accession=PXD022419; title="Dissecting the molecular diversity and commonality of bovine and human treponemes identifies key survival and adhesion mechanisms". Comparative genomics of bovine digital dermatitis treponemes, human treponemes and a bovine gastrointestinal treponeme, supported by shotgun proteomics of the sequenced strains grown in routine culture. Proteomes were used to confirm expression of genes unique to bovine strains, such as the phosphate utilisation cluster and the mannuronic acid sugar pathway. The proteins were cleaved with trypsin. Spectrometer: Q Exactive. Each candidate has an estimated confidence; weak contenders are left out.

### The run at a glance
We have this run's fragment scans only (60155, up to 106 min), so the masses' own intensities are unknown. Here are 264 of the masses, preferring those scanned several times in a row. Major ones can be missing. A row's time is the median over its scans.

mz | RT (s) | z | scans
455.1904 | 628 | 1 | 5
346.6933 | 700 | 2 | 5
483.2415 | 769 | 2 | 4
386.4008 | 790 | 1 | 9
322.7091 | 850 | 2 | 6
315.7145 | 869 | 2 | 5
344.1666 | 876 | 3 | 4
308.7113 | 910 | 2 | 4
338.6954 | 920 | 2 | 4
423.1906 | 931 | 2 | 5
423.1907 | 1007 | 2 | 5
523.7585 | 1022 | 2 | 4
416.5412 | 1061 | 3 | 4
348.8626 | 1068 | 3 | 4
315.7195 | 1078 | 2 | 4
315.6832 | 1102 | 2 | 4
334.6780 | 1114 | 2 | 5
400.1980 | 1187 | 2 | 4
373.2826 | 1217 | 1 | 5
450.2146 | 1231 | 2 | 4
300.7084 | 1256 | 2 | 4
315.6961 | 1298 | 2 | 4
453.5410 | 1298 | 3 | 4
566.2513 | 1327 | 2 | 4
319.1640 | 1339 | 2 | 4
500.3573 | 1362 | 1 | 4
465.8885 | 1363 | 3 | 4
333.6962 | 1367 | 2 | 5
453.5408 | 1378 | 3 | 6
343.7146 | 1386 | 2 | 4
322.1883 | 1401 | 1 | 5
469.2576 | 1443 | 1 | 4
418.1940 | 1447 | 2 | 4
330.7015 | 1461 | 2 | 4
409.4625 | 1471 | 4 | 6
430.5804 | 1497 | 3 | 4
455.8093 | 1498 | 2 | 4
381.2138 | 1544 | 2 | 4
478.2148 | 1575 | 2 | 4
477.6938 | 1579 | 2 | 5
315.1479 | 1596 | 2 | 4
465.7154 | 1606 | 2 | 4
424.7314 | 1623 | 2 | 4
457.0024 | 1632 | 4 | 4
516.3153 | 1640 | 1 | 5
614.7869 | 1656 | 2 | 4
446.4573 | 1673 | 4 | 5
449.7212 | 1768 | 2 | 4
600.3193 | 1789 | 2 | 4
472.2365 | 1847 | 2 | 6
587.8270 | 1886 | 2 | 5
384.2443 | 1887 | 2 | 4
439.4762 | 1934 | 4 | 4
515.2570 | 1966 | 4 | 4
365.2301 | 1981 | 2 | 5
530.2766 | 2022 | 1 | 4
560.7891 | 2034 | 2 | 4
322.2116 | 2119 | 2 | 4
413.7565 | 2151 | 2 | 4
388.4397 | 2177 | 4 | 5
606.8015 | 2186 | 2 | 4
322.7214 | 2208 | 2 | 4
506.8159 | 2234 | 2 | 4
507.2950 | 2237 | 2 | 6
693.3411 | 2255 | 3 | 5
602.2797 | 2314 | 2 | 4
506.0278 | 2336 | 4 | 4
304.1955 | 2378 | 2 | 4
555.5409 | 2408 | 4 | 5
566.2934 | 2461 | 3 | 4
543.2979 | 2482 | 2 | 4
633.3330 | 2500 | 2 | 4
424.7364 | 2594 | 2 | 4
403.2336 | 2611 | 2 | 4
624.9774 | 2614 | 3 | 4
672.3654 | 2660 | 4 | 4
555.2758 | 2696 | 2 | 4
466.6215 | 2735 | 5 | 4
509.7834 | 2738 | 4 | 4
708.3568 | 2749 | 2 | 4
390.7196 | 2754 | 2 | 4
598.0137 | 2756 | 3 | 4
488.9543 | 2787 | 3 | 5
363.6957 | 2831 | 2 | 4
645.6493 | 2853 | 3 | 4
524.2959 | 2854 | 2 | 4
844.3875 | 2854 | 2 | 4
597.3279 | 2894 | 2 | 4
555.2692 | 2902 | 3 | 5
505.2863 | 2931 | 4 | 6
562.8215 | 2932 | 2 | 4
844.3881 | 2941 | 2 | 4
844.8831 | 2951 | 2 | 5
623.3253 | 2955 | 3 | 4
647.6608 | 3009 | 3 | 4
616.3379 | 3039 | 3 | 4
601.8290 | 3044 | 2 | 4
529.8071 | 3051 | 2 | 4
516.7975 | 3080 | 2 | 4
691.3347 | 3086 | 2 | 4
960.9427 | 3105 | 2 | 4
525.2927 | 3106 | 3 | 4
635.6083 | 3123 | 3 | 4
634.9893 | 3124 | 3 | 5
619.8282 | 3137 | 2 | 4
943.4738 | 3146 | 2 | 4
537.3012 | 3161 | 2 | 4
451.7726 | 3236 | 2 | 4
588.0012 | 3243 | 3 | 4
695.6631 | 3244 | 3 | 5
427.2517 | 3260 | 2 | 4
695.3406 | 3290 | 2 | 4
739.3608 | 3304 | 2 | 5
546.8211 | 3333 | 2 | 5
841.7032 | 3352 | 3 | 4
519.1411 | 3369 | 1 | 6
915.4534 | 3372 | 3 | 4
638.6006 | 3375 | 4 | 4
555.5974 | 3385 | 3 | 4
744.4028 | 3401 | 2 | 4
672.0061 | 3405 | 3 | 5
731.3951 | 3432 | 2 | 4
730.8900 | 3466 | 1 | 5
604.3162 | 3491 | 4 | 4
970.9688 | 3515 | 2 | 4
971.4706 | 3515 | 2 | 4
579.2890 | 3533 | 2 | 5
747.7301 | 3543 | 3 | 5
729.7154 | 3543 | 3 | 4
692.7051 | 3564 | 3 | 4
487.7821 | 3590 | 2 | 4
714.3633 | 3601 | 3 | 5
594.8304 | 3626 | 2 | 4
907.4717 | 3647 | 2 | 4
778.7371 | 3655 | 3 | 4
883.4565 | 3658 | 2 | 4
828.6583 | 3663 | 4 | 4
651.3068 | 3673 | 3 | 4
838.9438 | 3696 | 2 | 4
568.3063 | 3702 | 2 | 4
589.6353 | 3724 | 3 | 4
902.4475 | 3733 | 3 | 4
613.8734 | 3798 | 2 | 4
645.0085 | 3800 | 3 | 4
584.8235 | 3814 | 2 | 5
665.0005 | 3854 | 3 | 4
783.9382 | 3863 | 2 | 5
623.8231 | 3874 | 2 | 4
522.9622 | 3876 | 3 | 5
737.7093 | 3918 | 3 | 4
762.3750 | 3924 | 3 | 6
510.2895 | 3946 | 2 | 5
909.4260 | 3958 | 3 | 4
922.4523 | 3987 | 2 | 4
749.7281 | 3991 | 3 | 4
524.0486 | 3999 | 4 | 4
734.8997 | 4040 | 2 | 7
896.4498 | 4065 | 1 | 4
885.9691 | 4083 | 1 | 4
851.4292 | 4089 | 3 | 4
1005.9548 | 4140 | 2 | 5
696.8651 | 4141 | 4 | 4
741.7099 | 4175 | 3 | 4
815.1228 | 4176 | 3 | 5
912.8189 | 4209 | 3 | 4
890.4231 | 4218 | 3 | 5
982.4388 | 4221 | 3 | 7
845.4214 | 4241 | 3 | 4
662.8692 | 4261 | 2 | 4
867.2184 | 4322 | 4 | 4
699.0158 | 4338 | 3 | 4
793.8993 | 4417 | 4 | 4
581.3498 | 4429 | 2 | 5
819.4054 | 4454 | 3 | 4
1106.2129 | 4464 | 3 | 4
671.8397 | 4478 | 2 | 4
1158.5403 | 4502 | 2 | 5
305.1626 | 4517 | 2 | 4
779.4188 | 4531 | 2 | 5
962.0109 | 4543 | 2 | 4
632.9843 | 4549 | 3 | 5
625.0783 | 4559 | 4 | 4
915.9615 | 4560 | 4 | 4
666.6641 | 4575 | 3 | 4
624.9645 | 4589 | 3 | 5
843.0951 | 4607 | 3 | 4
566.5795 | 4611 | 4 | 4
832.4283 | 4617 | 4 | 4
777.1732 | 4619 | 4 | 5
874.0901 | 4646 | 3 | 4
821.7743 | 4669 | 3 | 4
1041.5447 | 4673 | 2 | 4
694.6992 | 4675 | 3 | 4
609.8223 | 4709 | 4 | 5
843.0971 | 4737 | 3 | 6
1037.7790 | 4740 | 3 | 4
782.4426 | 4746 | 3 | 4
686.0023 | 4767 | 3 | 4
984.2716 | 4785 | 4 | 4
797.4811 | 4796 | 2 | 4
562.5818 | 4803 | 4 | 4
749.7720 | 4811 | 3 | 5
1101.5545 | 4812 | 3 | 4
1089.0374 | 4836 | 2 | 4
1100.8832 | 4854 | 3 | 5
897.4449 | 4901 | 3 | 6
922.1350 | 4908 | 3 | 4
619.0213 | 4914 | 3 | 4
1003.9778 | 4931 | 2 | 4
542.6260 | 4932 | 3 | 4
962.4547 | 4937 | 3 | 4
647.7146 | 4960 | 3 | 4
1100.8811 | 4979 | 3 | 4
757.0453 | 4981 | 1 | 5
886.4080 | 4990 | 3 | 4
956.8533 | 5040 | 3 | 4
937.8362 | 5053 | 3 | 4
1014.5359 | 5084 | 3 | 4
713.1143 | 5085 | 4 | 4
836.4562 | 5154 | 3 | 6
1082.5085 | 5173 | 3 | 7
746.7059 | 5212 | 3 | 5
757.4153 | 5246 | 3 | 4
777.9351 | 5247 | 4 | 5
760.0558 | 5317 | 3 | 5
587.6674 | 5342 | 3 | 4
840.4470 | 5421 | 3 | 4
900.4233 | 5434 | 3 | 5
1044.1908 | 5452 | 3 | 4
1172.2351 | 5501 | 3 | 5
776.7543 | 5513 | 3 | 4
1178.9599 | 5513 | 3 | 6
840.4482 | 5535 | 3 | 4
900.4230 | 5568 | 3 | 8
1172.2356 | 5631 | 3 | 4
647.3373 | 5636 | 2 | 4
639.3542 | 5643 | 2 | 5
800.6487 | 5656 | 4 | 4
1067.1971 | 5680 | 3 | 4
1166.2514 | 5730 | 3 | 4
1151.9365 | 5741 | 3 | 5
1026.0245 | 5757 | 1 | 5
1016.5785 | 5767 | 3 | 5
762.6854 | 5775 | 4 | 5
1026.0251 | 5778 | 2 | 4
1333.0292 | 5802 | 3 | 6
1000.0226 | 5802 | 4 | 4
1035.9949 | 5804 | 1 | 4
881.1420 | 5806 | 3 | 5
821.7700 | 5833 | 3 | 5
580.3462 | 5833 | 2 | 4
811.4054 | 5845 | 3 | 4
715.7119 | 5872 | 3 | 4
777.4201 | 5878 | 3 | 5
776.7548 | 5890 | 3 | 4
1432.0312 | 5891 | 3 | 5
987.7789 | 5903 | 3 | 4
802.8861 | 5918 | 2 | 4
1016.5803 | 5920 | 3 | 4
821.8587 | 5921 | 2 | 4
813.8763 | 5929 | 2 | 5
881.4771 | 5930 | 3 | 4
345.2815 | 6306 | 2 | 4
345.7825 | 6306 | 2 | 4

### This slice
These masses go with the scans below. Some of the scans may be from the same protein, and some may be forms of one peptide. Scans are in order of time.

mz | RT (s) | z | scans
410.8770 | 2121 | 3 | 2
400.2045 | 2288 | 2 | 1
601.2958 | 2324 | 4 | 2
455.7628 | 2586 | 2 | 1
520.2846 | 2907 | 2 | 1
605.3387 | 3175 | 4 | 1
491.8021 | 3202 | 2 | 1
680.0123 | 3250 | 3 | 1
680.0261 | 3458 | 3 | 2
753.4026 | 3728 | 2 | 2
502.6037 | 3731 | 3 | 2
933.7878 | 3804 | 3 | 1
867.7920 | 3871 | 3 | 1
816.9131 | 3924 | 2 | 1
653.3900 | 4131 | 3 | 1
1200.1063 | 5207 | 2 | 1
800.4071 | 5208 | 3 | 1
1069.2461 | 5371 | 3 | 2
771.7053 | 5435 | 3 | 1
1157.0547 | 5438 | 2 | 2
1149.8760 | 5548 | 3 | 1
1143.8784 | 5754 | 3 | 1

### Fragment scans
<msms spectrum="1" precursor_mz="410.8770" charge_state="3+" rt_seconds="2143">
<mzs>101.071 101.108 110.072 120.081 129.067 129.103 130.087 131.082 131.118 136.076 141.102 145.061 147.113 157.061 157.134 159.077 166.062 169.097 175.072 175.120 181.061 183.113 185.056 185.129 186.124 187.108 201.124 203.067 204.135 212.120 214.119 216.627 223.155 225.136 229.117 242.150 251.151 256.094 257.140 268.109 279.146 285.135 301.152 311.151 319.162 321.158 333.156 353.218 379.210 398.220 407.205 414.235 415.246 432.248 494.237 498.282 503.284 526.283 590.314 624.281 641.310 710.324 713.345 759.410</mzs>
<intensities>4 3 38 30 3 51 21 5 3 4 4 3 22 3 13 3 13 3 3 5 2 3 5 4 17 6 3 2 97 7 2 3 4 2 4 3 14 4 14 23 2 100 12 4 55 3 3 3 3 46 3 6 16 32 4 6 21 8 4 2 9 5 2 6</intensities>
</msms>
Peptide candidates:
* FHLQDSALDGK - near certain, 99%
Assignments: 285.14 (b2), 204.14 (y2), 319.16 (y3), 129.10 (y1-H2O), 398.22 (b3), 110.07 (imm H), 432.25 (y4), 120.08 (imm F), 147.11 (y1), 503.28 (y5), 130.09 (y1-NH3), 186.12 (y2-H2O), 257.14 (a2), 251.15 (internal HL), 157.13 (internal AL-CO), 301.15 (y3-H2O), 641.31 (b5), 526.28 (b4), 498.28 (a4), 414.24 (y4-H2O), 187.11 (y2-NH3), 131.08 (internal SA-CO), 185.06 (internal DS-H2O), 710.32 (b6-H2O), 229.12 (internal LD), 223.16 (internal HL-CO), 101.07 (imm Q), 185.13 (internal AL), 494.24 (internal HLQD), 590.31 (y6), 201.12 (internal LD-CO), 242.15 (internal LQ), 321.16 (b5(2+)), 379.21 (internal HLQ), 101.11 (imm K), 159.08 (internal SA), 175.07 (internal DS-CO), 216.63 (y4(2+)), 624.28 (b5-NH3), 203.07 (internal DS)

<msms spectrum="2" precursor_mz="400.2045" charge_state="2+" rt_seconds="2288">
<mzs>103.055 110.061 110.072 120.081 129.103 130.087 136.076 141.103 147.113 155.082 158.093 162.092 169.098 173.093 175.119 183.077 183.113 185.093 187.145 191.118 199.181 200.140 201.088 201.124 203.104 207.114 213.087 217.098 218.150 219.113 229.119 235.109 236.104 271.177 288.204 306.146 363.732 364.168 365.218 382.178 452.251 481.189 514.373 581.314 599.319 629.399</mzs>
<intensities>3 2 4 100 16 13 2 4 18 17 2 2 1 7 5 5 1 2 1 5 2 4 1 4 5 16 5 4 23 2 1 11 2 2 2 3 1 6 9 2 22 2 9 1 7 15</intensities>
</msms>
Peptide candidates:
* EAFSFAK - near certain, 99%
Assignments: 120.08 (imm F), 218.15 (y2), 452.25 (y4), 147.11 (y1), 207.11 (internal FS-CO), 129.10 (y1-H2O), 130.09 (y1-NH3), 235.11 (internal FS), 365.22 (y3), 173.09 (a2), 599.32 (y5), 364.17 (internal FSF-H2O), 183.08 (b2-H2O), 191.12 (internal AF-CO), 217.10 (internal FS-H2O), 200.14 (y2-H2O), 201.12 (y2-NH3), 306.15 (internal AFS), 219.11 (internal AF), 382.18 (internal FSF), 201.09 (b2), 581.31 (y5-H2O)

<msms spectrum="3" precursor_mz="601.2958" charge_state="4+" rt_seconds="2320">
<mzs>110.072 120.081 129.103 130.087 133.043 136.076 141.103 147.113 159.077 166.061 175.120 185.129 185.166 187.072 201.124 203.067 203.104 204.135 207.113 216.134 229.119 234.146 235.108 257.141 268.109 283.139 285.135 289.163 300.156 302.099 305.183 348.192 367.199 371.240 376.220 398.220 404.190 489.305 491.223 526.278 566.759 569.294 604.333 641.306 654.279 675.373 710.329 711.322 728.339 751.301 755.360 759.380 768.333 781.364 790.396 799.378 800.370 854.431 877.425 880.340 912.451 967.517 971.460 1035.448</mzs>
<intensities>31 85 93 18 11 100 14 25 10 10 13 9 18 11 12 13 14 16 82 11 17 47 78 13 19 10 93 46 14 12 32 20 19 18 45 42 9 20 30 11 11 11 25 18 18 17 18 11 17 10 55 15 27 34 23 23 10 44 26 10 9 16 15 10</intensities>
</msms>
Against scan 1, the neutral mass is about 1171.54 Da heavier. The peaks in common include scan 1's b2, b3, b4, b5 and y1.
Peptide candidates:
* FHLQDSALDGKQNASDADIAASK - near certain, 99%
Assignments: 285.14 (b2), 129.10 (y1-H2O), 120.08 (imm F), 234.15 (y2), 376.22 (y4), 398.22 (b3), 781.36 (b7-H2O), 305.18 (y3), 110.07 (imm H), 877.43 (y9), 604.33 (y6), 147.11 (y1), 799.38 (b7), 790.40 (y8), 489.31 (y5), 710.33 (b6-H2O), 130.09 (y1-NH3), 641.31 (b5), 675.37 (y7), 229.12 (internal LD), 728.34 (b6), 300.16 (internal ALD), 203.07 (internal DS), 257.14 (a2), 302.10 (internal DAD), 201.12 (internal LD-CO), 187.07 (internal DA), 526.28 (b4), 216.13 (y2-H2O), 159.08 (internal SA), 185.13 (internal AL)
Probable second peptide in the scan: AYLVGETTYGK/2 at m/z 601.31, with 204.14 (y2), 235.11 (b2), 348.19 (b3), 367.20 (y3), 569.29 (y5), 755.36 (y7), 854.43 (y8), 967.52 (y9)

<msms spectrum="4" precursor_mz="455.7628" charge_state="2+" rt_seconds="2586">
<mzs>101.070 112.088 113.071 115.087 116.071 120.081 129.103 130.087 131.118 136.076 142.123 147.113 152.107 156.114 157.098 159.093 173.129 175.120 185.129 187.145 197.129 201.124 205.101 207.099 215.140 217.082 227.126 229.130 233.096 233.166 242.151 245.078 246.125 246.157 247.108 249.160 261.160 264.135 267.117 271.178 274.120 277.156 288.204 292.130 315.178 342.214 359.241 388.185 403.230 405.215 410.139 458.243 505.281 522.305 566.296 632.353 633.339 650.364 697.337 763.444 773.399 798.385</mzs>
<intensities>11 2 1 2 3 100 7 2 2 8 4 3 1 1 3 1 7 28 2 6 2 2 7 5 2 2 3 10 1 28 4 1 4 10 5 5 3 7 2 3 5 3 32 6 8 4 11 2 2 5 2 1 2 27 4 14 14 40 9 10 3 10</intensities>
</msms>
Peptide candidates:
* FLQYIAR - near certain, 99%
Assignments: 120.08 (imm F), 650.36 (y5), 233.17 (a2), 175.12 (y1), 522.31 (y4), 633.34 (y5-NH3), 359.24 (y3), 763.44 (y6), 246.16 (y2), 229.13 (y2-NH3), 136.08 (imm Y), 264.14 (internal QY-CO), 292.13 (internal QY), 405.22 (internal LQY), 249.16 (internal YI-CO), 242.15 (internal LQ), 342.21 (y3-NH3), 261.16 (b2), 277.16 (internal YI), 185.13 (internal IA), 112.09 (imm R-NH3), 505.28 (y4-NH3)
Probable second peptide in the scan: ITMYDIR/2 at m/z 456.24, with 215.14 (b2), 288.20 (y2), 403.23 (y3), 566.30 (y4), 697.34 (y5), 798.39 (y6)

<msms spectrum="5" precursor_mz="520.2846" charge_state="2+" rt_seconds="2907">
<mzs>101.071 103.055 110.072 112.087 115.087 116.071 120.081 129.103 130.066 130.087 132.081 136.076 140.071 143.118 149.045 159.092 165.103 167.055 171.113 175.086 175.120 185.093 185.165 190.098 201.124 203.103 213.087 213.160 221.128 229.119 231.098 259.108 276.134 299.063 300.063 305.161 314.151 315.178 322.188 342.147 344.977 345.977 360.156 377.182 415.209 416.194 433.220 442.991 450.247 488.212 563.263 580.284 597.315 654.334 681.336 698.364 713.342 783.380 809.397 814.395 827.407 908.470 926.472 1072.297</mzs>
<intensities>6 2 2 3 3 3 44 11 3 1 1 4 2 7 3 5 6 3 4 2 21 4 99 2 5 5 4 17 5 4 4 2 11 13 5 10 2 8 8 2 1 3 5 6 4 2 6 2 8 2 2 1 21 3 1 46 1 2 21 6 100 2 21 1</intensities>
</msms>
Peptide candidates:
* LVETFQFR - near certain, 99%
Assignments: 827.41 (y6), 185.17 (a2), 698.36 (y5), 120.08 (imm F), 926.47 (y7), 597.32 (y4), 809.40 (y6-H2O), 175.12 (y1), 213.16 (b2), 276.13 (internal FQ), 305.16 (y2-NH3), 450.25 (y3), 322.19 (y2), 377.18 (internal TFQ), 101.07 (imm Q), 433.22 (y3-NH3), 201.12 (internal VE-CO), 203.10 (internal ET-CO), 213.09 (internal ET-H2O), 231.10 (internal ET), 229.12 (internal VE), 112.09 (imm R-NH3), 908.47 (y7-H2O), 580.28 (y4-NH3), 681.34 (y5-NH3)

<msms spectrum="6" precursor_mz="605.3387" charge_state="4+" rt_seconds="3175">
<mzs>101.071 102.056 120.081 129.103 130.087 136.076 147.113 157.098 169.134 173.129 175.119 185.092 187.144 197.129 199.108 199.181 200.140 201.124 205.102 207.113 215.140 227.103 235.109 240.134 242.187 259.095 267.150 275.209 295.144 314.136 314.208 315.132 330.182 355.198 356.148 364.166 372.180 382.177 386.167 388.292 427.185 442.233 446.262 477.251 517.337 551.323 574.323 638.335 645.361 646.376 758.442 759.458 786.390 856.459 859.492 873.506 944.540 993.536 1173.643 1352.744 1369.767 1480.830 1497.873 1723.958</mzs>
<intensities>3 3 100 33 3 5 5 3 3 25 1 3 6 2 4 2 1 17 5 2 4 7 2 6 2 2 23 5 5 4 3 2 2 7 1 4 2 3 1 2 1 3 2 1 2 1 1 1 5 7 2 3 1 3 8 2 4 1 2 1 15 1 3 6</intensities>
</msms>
Peptide candidates:
* FFSLISPEKPVTQANIEEIKK - near certain, 99%
Assignments: 120.08 (imm F), 129.10 (y1-H2O), 173.13 (internal SL-CO), 267.15 (a2), 201.12 (internal SL), 1369.77 (y12), 355.20 (internal PEK), 646.38 (y5), 227.10 (internal PE), 1723.96 (y15), 275.21 (y2), 147.11 (y1), 295.14 (b2), 199.11 (internal PE-CO), 944.54 (y8), 364.17 (b3-H2O), 314.14 (internal SPE), 1497.87 (y13), 102.06 (imm E), 382.18 (b3), 157.10 (internal SP-CO), 442.23 (internal SPEK), 169.13 (internal PV-CO), 130.09 (y1-NH3), 101.07 (imm Q), 759.46 (y6), 185.09 (internal SP), 314.21 (internal SLI), 517.34 (y4), 235.11 (internal FS), 242.19 (internal IK), 197.13 (internal PV), 388.29 (y3), 1173.64 (y10), 207.11 (internal FS-CO), 259.10 (internal EE), 873.51 (y7), 477.25 (b4-H2O), 1480.83 (y13-NH3), 1352.74 (y12-NH3), 551.32 (internal PEKPV)

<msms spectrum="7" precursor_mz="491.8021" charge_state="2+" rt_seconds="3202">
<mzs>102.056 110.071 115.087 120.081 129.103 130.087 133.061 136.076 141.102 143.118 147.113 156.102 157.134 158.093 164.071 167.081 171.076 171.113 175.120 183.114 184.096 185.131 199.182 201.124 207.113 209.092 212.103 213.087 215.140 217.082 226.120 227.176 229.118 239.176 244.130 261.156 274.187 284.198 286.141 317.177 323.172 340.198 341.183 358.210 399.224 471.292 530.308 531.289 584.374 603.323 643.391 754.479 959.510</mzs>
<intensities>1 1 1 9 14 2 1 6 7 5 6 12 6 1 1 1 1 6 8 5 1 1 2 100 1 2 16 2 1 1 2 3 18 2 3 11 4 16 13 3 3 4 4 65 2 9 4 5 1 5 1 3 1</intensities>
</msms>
Peptide candidates:
* DIGLIIPNK - near certain, 99%
Assignments: 201.12 (a2), 358.21 (y3), 229.12 (b2), 284.20 (internal IGL), 212.10 (internal PN), 129.10 (y1-H2O), 286.14 (b3), 261.16 (y2), 471.29 (y4), 147.11 (y1), 171.11 (internal IG), 143.12 (internal IG-CO), 341.18 (y3-NH3), 340.20 (y3-H2O), 244.13 (y2-NH3), 754.48 (y7), 227.18 (internal LI), 130.09 (y1-NH3), 199.18 (internal LI-CO), 399.22 (b4), 584.37 (y5)

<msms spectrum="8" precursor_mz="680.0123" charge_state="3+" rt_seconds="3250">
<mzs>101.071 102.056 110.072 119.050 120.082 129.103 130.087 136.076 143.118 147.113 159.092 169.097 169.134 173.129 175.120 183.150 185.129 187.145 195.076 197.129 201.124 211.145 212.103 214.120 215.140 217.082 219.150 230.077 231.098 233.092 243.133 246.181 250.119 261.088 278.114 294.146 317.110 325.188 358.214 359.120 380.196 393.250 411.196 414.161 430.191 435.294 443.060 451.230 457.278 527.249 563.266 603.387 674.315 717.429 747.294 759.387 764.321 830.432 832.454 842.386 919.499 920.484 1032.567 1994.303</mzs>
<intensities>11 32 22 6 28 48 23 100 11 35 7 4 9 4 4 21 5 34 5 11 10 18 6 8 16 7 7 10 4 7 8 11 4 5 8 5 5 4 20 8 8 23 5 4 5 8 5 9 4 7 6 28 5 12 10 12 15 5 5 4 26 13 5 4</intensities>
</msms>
Peptide candidates:
* YNKDNELELSDNPLFVK - near certain, 99%
Assignments: 136.08 (imm Y), 129.10 (y1-H2O), 147.11 (y1), 102.06 (imm E), 603.39 (y5), 120.08 (imm F), 919.50 (y8), 130.09 (y1-NH3), 393.25 (y3), 183.15 (internal PL-CO), 358.21 (internal PLF), 211.15 (internal PL), 215.14 (internal EL-CO), 764.32 (b6), 717.43 (y6), 197.13 (y3(2+)), 246.18 (y2), 747.29 (b6-NH3), 201.12 (internal LS), 230.08 (internal DN), 243.13 (internal EL), 359.12 (internal DNE), 278.11 (b2), 212.10 (internal NP), 1032.57 (y9), 317.11 (internal SDN), 430.19 (internal LSDN), 832.45 (y7), 261.09 (b2-NH3), 173.13 (internal LS-CO), 325.19 (internal NPL), 250.12 (a2), 414.16 (internal SDNP), 457.28 (internal PLFV)

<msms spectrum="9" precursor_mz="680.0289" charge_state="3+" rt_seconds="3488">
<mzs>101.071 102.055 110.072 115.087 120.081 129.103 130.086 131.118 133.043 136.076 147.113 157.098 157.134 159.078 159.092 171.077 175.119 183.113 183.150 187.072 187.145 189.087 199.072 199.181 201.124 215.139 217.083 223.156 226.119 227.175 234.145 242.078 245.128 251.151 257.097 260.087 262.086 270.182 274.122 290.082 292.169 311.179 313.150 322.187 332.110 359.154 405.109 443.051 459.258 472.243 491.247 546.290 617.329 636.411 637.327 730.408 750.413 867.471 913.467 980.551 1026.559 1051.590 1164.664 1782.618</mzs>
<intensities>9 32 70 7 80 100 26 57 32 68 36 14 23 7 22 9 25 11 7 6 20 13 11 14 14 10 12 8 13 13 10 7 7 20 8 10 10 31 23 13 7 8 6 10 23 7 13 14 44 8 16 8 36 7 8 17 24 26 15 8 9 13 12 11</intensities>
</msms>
Peptide candidates:
* IC(cam)EDSGVILALHIASPQSK - near certain, 99%
Assignments: 129.10 (y1-H2O), 110.07 (imm H), 459.26 (y4), 147.11 (y1), 617.33 (y6), 102.06 (imm E), 133.04 (imm C(cam)), 270.18 (internal GVI), 130.09 (y1-NH3), 867.47 (y8), 274.12 (b2), 332.11 (internal EDS), 730.41 (y7), 1051.59 (y10), 405.11 (internal C(cam)ED), 1164.66 (y11), 234.15 (y2), 260.09 (internal DSG), 322.19 (internal ALH), 101.07 (imm Q), 546.29 (y5), 980.55 (y9), 242.08 (internal DSG-H2O), 359.15 (internal DSGV), 313.15 (internal SPQ)

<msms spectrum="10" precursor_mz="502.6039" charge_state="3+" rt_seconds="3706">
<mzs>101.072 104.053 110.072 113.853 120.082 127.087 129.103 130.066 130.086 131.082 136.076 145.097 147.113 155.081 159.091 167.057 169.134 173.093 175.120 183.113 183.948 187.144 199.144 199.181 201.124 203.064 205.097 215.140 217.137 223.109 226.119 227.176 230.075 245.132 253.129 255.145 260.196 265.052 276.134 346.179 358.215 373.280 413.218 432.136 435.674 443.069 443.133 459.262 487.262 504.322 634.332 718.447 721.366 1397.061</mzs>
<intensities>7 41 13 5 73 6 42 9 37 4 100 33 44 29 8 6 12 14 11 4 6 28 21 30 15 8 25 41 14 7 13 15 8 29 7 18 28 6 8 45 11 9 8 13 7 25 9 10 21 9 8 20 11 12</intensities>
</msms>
Peptide candidates:
* ATASDNDLTLMLIK - very likely, 90%
Assignments: 346.18 (internal TLM), 147.11 (y1), 129.10 (y1-H2O), 104.05 (imm M), 130.09 (y1-NH3), 145.10 (a2), 155.08 (b2-H2O), 260.20 (y2), 187.14 (y3(2+)), 718.45 (y6), 173.09 (b2), 432.14 (internal SDND), 226.12 (b3-H2O), 358.22 (internal LML), 459.26 (internal LTLM), 373.28 (y3), 504.32 (y4)

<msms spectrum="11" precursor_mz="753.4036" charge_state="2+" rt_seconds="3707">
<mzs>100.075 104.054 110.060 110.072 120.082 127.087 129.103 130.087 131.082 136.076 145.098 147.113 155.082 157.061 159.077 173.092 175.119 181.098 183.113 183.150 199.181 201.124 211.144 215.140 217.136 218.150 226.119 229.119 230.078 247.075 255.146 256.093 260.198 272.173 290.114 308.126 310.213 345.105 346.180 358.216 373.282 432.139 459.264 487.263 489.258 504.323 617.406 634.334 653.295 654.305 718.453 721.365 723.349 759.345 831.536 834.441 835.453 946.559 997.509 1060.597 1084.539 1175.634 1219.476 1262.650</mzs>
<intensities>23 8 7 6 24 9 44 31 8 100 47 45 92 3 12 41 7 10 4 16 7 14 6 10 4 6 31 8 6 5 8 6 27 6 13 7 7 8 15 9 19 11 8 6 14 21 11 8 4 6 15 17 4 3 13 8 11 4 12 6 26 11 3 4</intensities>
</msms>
Same neutral mass as scan 10, at another charge and at about the same time. Shared peaks include that scan's b2, y1, y2, y3, y4 and y6.
Peptide candidates:
* ATASDNDLTLMLIK - near certain, 99%
Assignments: 155.08 (b2-H2O), 145.10 (a2), 147.11 (y1), 129.10 (y1-H2O), 173.09 (b2), 130.09 (y1-NH3), 226.12 (b3-H2O), 260.20 (y2), 504.32 (y4), 373.28 (y3), 346.18 (internal TLM), 718.45 (y6), 201.12 (internal DL-CO), 831.54 (y7), 159.08 (internal AS), 617.41 (y5), 432.14 (internal SDND), 1175.63 (y10), 215.14 (internal LT), 358.22 (internal LML), 459.26 (internal LTLM), 229.12 (internal DL), 104.05 (imm M), 345.11 (internal DND), 131.08 (internal AS-CO), 230.08 (internal DN), 1060.60 (y9), 1262.65 (y11), 946.56 (y8)
Probable second peptide in the scan: GSYLSYISFGASPR/2 at m/z 752.88, with 175.12 (y1), 272.17 (y2), 308.13 (b3), 487.26 (y5), 634.33 (y6), 721.37 (y7), 997.51 (y9), 1084.54 (y10)

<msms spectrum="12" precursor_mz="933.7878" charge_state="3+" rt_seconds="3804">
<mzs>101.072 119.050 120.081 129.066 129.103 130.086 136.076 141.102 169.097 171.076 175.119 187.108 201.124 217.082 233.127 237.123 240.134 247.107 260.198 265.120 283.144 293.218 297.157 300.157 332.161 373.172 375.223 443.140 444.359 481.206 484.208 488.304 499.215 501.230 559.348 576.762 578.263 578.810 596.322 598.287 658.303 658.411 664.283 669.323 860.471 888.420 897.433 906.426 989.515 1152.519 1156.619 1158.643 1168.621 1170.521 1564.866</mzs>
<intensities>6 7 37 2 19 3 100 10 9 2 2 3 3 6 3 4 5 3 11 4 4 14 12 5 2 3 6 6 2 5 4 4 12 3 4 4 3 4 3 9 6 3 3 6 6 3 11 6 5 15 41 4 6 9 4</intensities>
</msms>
Peptide candidates:
* SEEKPSFTYTYFYPAQSDVAIDIK - very likely, 90%
Assignments: 136.08 (imm Y), 1156.62 (y11), 120.08 (imm F), 129.10 (y1-H2O), 1152.52 (b10-H2O), 499.22 (internal SFTY), 297.16 (internal PAQ), 260.20 (y2), 141.10 (internal PA-CO), 1170.52 (b10), 169.10 (internal PA), 906.43 (b8), 101.07 (imm Q), 217.08 (b2), 658.30 (b6), 375.22 (y3), 860.47 (y8), 300.16 (internal AID), 488.30 (y4), 559.35 (y5), 576.76 (b10-H2O(2+)), 265.12 (internal TY), 237.12 (internal TY-CO), 578.81 (y11(2+)), 130.09 (y1-NH3), 658.41 (y6), 888.42 (b8-H2O), 373.17 (internal SDVA), 247.11 (internal TY-H2O), 332.16 (internal PSF)

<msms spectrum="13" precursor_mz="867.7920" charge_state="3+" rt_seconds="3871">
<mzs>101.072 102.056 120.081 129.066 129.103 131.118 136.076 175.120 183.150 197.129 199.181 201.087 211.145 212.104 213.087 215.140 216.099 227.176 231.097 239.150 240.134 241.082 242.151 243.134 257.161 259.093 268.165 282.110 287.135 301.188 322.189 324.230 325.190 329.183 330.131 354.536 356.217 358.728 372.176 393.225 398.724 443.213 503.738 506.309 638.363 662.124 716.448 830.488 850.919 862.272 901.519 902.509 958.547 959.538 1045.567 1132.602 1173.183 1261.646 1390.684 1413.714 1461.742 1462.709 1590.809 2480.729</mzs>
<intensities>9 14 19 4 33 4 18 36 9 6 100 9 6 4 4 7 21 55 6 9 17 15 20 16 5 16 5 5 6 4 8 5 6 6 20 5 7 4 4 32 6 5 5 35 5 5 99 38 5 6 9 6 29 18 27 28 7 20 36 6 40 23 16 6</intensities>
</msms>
Peptide candidates:
* LLEEASGALQKAEESSGANPIIAFR - near certain, 99%
Assignments: 199.18 (a2), 716.45 (y6), 227.18 (b2), 1461.74 (y14), 830.49 (y7), 1390.68 (y13), 175.12 (y1), 506.31 (y4), 393.23 (y3), 958.55 (y9), 1132.60 (y11), 1045.57 (y10), 216.10 (internal ASG), 1261.65 (y12), 242.15 (internal LQ), 330.13 (internal EEA), 120.08 (imm F), 259.09 (internal EE), 243.13 (internal LE), 241.08 (internal EE-H2O), 102.06 (imm E), 201.09 (internal EA), 101.07 (imm Q), 183.15 (internal PI-CO), 901.52 (y8), 322.19 (y2), 356.22 (b3), 215.14 (internal LE-CO), 287.14 (internal ASGA), 329.18 (internal KAE), 211.15 (internal PI), 325.19 (internal NPI), 231.10 (internal EE-CO), 850.92 (b17(2+)), 324.23 (internal PII), 443.21 (internal LEEA), 257.16 (internal QK), 372.18 (internal LEE), 129.07 (internal GA), 358.73 (y6(2+)), 212.10 (internal NP)

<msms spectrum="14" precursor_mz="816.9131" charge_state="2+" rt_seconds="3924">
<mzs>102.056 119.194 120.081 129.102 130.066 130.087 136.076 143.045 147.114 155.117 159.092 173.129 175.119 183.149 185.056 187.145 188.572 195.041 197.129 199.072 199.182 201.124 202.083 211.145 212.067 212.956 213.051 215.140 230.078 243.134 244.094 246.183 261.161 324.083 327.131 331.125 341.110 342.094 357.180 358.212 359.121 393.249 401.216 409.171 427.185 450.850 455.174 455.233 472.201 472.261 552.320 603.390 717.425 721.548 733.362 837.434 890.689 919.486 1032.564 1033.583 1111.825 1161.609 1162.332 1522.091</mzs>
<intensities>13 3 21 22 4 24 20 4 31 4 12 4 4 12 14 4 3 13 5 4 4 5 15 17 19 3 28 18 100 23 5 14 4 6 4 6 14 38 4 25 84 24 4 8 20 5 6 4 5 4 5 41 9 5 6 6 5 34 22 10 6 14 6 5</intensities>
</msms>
Against scan 8, the neutral mass is about 405.20 Da lighter. Recurring here: scan 8's y1, y2, y3, y5, y6, y8 and y9. Moved by the same mass: scan 8's b6 to 359.12 (b3 here).
Peptide candidates:
* DNELELSDNPLFVK - near certain, 99%
Assignments: 230.08 (b2), 359.12 (b3), 603.39 (y5), 342.09 (b3-NH3), 919.49 (y8), 147.11 (y1), 213.05 (b2-NH3), 358.21 (internal PLF), 393.25 (y3), 130.09 (y1-NH3), 243.13 (internal EL), 129.10 (y1-H2O), 1032.56 (y9), 120.08 (imm F), 212.07 (b2-H2O), 215.14 (internal EL-CO), 211.15 (internal PL), 202.08 (a2), 1161.61 (y10), 246.18 (y2), 341.11 (b3-H2O), 102.06 (imm E), 183.15 (internal PL-CO), 717.43 (y6), 455.17 (b4-NH3), 331.13 (a3), 244.09 (internal NE), 472.20 (b4), 201.12 (internal LS), 173.13 (internal LS-CO), 327.13 (internal DNP), 261.16 (internal LF)

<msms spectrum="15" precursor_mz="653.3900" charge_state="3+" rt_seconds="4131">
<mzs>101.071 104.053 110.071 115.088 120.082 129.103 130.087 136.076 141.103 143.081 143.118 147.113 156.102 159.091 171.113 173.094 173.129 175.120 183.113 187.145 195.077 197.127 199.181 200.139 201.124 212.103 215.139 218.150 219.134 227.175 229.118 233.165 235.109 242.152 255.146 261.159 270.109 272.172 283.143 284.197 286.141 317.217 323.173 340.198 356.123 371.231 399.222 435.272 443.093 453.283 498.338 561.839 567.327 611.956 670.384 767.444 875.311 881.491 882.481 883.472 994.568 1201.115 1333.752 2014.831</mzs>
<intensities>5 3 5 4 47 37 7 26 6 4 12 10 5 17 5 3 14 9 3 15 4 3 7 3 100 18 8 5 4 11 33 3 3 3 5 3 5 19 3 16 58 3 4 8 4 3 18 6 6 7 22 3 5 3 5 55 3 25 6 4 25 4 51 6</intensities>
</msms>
Against scan 7, the neutral mass is about 975.56 Da heavier. Shared peaks include scan 7's b2, b3 and b4. Shifted by that mass: that scan's y3 to 1333.75 (y12 here).
Peptide candidates:
* DIGLIIPNKLNPGDIIPR - near certain, 99%
Assignments: 201.12 (a2), 286.14 (b3), 767.44 (y7), 1333.75 (y12), 229.12 (b2), 881.49 (y8), 994.57 (y9), 498.34 (y4), 272.17 (y2), 212.10 (internal PN), 399.22 (b4), 284.20 (internal IGL), 143.12 (internal IG-CO), 227.18 (internal LI), 175.12 (y1), 340.20 (internal PNK), 453.28 (internal IPNK), 199.18 (internal LI-CO), 171.11 (internal IG), 567.33 (internal PNKLN), 670.38 (y6), 270.11 (internal PGD), 255.15 (y2-NH3), 371.23 (a4), 561.84 (y10(2+))

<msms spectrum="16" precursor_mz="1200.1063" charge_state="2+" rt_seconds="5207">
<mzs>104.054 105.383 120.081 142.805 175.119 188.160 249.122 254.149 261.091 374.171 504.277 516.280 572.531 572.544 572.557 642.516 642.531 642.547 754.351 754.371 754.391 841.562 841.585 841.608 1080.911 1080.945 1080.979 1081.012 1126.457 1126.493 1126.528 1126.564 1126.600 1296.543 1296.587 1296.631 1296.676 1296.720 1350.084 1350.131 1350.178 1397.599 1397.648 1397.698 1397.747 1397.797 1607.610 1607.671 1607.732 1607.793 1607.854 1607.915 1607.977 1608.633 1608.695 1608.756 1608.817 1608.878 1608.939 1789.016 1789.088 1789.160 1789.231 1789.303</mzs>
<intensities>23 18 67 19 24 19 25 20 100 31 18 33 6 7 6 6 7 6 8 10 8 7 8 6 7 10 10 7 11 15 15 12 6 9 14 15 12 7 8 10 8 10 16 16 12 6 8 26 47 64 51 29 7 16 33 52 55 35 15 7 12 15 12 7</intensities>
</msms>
Peptide candidates:
* MELGLFTPITGIGWESYLSER - very likely, 90%
Assignments: 261.09 (b2), 120.08 (imm F), 1607.79 (y14), 374.17 (b3), 175.12 (y1), 104.05 (imm M), 504.28 (y4), 1397.65 (y12), 1126.53 (y9), 1296.63 (y11), 754.37 (y6)

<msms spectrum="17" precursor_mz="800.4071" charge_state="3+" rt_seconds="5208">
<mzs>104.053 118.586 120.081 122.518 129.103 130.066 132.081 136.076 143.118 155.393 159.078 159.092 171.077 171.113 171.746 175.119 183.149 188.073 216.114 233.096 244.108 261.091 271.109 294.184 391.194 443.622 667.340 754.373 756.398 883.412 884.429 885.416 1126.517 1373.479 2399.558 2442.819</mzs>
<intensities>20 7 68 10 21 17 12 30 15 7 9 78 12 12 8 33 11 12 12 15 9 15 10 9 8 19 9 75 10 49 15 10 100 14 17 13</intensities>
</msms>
Same neutral mass as scan 16, at another charge and at about the same time. Recurring here: that scan's b2, y1, y6 and y9.
Peptide candidates:
* MELGLFTPITGIGWESYLSER - very likely, 90%
Assignments: 1126.52 (y9), 159.09 (imm W), 754.37 (y6), 120.08 (imm F), 883.41 (y7), 175.12 (y1), 136.08 (imm Y), 104.05 (imm M), 233.10 (a2), 143.12 (internal LG-CO), 261.09 (b2), 216.11 (internal GW-CO), 171.11 (internal LG), 244.11 (internal GW), 667.34 (y5), 159.08 (internal TG), 391.19 (y3)

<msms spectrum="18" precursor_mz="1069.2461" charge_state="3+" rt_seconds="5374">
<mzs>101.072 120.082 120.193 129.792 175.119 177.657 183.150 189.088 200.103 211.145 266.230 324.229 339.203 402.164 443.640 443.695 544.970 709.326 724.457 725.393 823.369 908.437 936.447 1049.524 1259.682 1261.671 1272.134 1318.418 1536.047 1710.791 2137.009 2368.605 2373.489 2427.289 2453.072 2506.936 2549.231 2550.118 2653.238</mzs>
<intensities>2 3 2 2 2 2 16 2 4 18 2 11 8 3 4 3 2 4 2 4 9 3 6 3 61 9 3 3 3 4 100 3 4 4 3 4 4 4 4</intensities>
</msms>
Peptide candidates:
* LNEEPLQTLAPLIAQSDIPILLNSNGEFR - toss-up, 60%
Assignments: 1259.68 (y11), 324.23 (internal PLI), 823.37 (y7), 339.20 (internal PLQ), 936.45 (y8), 709.33 (y6), 120.08 (imm F), 1049.52 (y9), 402.16 (internal AQSD), 908.44 (b8-NH3), 175.12 (y1), 101.07 (imm Q)

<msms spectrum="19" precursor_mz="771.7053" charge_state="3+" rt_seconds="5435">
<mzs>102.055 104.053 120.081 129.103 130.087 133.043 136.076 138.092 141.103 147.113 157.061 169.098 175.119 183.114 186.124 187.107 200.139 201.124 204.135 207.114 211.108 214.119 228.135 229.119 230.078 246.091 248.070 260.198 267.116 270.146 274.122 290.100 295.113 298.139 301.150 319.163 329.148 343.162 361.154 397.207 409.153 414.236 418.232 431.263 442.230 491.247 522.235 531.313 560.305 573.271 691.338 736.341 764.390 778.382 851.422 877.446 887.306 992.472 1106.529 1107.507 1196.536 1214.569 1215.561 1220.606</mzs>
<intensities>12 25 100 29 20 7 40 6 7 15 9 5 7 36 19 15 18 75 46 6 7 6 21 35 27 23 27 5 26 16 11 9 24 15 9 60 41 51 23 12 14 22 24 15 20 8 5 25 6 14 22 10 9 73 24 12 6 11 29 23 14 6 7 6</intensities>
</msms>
Peptide candidates:
* LDNVMYMNIINDVSCLVDNK - near certain, 99%
Assignments: 201.12 (a2), 778.38 (y7), 343.16 (b3), 329.15 (internal DNV), 136.08 (imm Y), 229.12 (b2), 129.10 (y1-H2O), 104.05 (imm M), 691.34 (y6), 414.24 (a4), 130.09 (y1-NH3), 442.23 (b4), 147.11 (y1), 409.15 (internal YMN), 573.27 (b5), 877.45 (y8), 992.47 (y9), 736.34 (b6), 211.11 (b2-H2O), 522.24 (internal YMNI)

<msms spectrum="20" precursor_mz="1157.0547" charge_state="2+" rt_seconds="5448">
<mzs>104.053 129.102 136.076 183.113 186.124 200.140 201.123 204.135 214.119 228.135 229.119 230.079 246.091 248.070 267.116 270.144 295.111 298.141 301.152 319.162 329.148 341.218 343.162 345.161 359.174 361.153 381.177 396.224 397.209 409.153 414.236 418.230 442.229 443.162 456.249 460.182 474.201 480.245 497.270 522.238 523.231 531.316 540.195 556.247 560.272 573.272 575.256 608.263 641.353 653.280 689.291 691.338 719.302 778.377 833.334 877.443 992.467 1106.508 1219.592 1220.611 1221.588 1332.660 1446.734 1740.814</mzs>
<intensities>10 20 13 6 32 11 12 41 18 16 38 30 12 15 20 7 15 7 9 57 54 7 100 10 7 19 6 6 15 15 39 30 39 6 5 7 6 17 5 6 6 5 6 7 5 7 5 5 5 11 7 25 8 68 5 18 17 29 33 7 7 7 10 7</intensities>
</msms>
The same neutral mass as scan 19, in a different charge state and at about the same time. Shared peaks include scan 19's b2, b3, b4, b5, y6, y7, y8 and y9.
Peptide candidates:
* LDNVMYMNIINDVSCLVDNK - near certain, 99%
Assignments: 343.16 (b3), 778.38 (y7), 329.15 (internal DNV), 414.24 (a4), 442.23 (b4), 229.12 (b2), 1219.59 (y11), 186.12 (internal NV-CO), 230.08 (internal DN), 1106.51 (y10), 691.34 (y6), 129.10 (y1-H2O), 267.12 (internal MY-CO), 877.44 (y8), 214.12 (internal NV), 992.47 (y9), 228.14 (internal NI), 295.11 (internal MY), 409.15 (internal YMN), 136.08 (imm Y), 246.09 (internal MN), 201.12 (a2), 200.14 (internal NI-CO), 1446.73 (y13), 345.16 (internal NVM), 104.05 (imm M), 719.30 (b6-NH3), 1740.81 (y15), 359.17 (internal MNI), 460.18 (internal DNVM), 1332.66 (y12), 573.27 (b5), 556.25 (b5-NH3), 341.22 (internal NII), 522.24 (internal YMNI), 540.20 (internal MYMN)

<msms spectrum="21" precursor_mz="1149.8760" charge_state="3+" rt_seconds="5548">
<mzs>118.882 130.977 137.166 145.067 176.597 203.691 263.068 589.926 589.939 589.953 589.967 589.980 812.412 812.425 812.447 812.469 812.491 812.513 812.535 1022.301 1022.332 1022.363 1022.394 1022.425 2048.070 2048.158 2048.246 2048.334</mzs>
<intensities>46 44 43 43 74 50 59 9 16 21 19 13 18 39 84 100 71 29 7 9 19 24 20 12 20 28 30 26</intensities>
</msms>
Peptide candidates: none found

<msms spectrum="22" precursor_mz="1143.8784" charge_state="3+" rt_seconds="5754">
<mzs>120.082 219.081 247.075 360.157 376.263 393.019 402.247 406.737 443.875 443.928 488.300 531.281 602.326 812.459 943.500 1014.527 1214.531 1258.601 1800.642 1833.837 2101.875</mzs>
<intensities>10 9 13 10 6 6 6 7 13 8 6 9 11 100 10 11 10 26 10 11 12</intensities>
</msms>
Peptide candidates:
* DMIFEFGNDGFAGILQDTSLDEAMPLAENLR - very likely, 90%
Assignments: 812.46 (y7), 1258.60 (y11), 247.08 (b2), 602.33 (y5), 1014.53 (y9), 120.08 (imm F), 943.50 (y8), 360.16 (b3), 219.08 (a2), 531.28 (y4), 406.74 (y7(2+)), 402.25 (y3)

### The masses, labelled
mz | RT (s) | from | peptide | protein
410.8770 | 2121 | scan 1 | FHLQDSALDGK | Sodium/glutamate symporter (A0AAE6ISL3)
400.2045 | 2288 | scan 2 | EAFSFAK | Diguanylate cyclase (GGDEF) domain protein (A0A0B7GT23)
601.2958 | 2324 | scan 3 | FHLQDSALDGKQNASDADIAASK | Sodium/glutamate symporter (A0AAE6ISL3)
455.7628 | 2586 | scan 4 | FLQYIAR | a variant or close relative of Transposase (putative) YhgA-like domain-containing protein (A0AA87NSU3)
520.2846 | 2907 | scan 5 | LVETFQFR | Diguanylate cyclase (GGDEF) domain protein (A0A0B7GT23)
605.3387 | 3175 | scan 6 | FFSLISPEKPVTQANIEEIKK | Diguanylate cyclase (GGDEF) domain protein (A0A0B7GT23)
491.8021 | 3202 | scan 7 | DIGLIIPNK | Inner membrane protein CreD (A0A0B7GZY7)
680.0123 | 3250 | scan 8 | YNKDNELELSDNPLFVK | Diguanylate cyclase (GGDEF) domain protein (A0A0B7GT23)
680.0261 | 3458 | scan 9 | IC(cam)EDSGVILALHIASPQSK | Diguanylate cyclase (GGDEF) domain protein (A0A0B7GT23)
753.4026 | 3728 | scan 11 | ATASDNDLTLMLIK | Diguanylate cyclase (GGDEF) domain protein (A0A0B7GT23)
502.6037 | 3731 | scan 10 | ATASDNDLTLMLIK | Diguanylate cyclase (GGDEF) domain protein (A0A0B7GT23)
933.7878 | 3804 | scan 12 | SEEKPSFTYTYFYPAQSDVAIDIK | Inner membrane protein CreD (A0A0B7GZY7)
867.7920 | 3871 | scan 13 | LLEEASGALQKAEESSGANPIIAFR | Diguanylate cyclase (GGDEF) domain protein (A0A0B7GT23)
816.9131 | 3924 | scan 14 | DNELELSDNPLFVK | Diguanylate cyclase (GGDEF) domain protein (A0A0B7GT23)
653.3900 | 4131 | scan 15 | DIGLIIPNKLNPGDIIPR | Inner membrane protein CreD (A0A0B7GZY7)
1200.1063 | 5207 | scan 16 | MELGLFTPITGIGWESYLSER | Diguanylate cyclase (GGDEF) domain protein (A0A0B7GT23)
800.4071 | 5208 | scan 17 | MELGLFTPITGIGWESYLSER | Diguanylate cyclase (GGDEF) domain protein (A0A0B7GT23)
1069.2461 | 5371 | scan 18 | LNEEPLQTLAPLIAQSDIPILLNSNGEFR (uncertain) | Inner membrane protein CreD (A0A0B7GZY7), if the peptide is right
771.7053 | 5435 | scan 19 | LDNVMYMNIINDVSCLVDNK | Transposase (putative) YhgA-like domain-containing protein (A0AA87NSU3)
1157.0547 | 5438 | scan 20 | LDNVMYMNIINDVSCLVDNK | Transposase (putative) YhgA-like domain-containing protein (A0AA87NSU3)
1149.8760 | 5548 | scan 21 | unknown | -
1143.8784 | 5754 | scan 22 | DMIFEFGNDGFAGILQDTSLDEAMPLAENLR | Diguanylate cyclase (GGDEF) domain protein (A0A0B7GT23)

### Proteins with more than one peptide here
- Scans 1 and 3: 2 peptides of Sodium/glutamate symporter (FUT82_03400, A0AAE6ISL3, Treponema phagedenis). These scans cover residues 191-213 of its 407 residues.
- Scans 2, 5, 6, 8, 9, 10, 11, 13, 14, 16, 17 and 22: 10 peptides of Diguanylate cyclase (GGDEF) domain protein (FUT82_10850, A0A0B7GT23, Treponema phagedenis). These scans cover residues 50-89, 102-118, 224-230, 293-313, 321-334, 352-390 and 422-446 of its 452 residues.
- Scans 4, 19 and 20: 2 peptides of Transposase (putative) YhgA-like domain-containing protein (HMPREF9195_00095, A0AA87NSU3, Treponema medium) or of its close relatives.
- Scans 7, 12 and 15: 3 peptides of Inner membrane protein CreD (FUT82_03580, A0A0B7GZY7, Treponema phagedenis). These scans cover residues 69-92 and 249-266 of its 405 residues. Scan 18 may belong here too.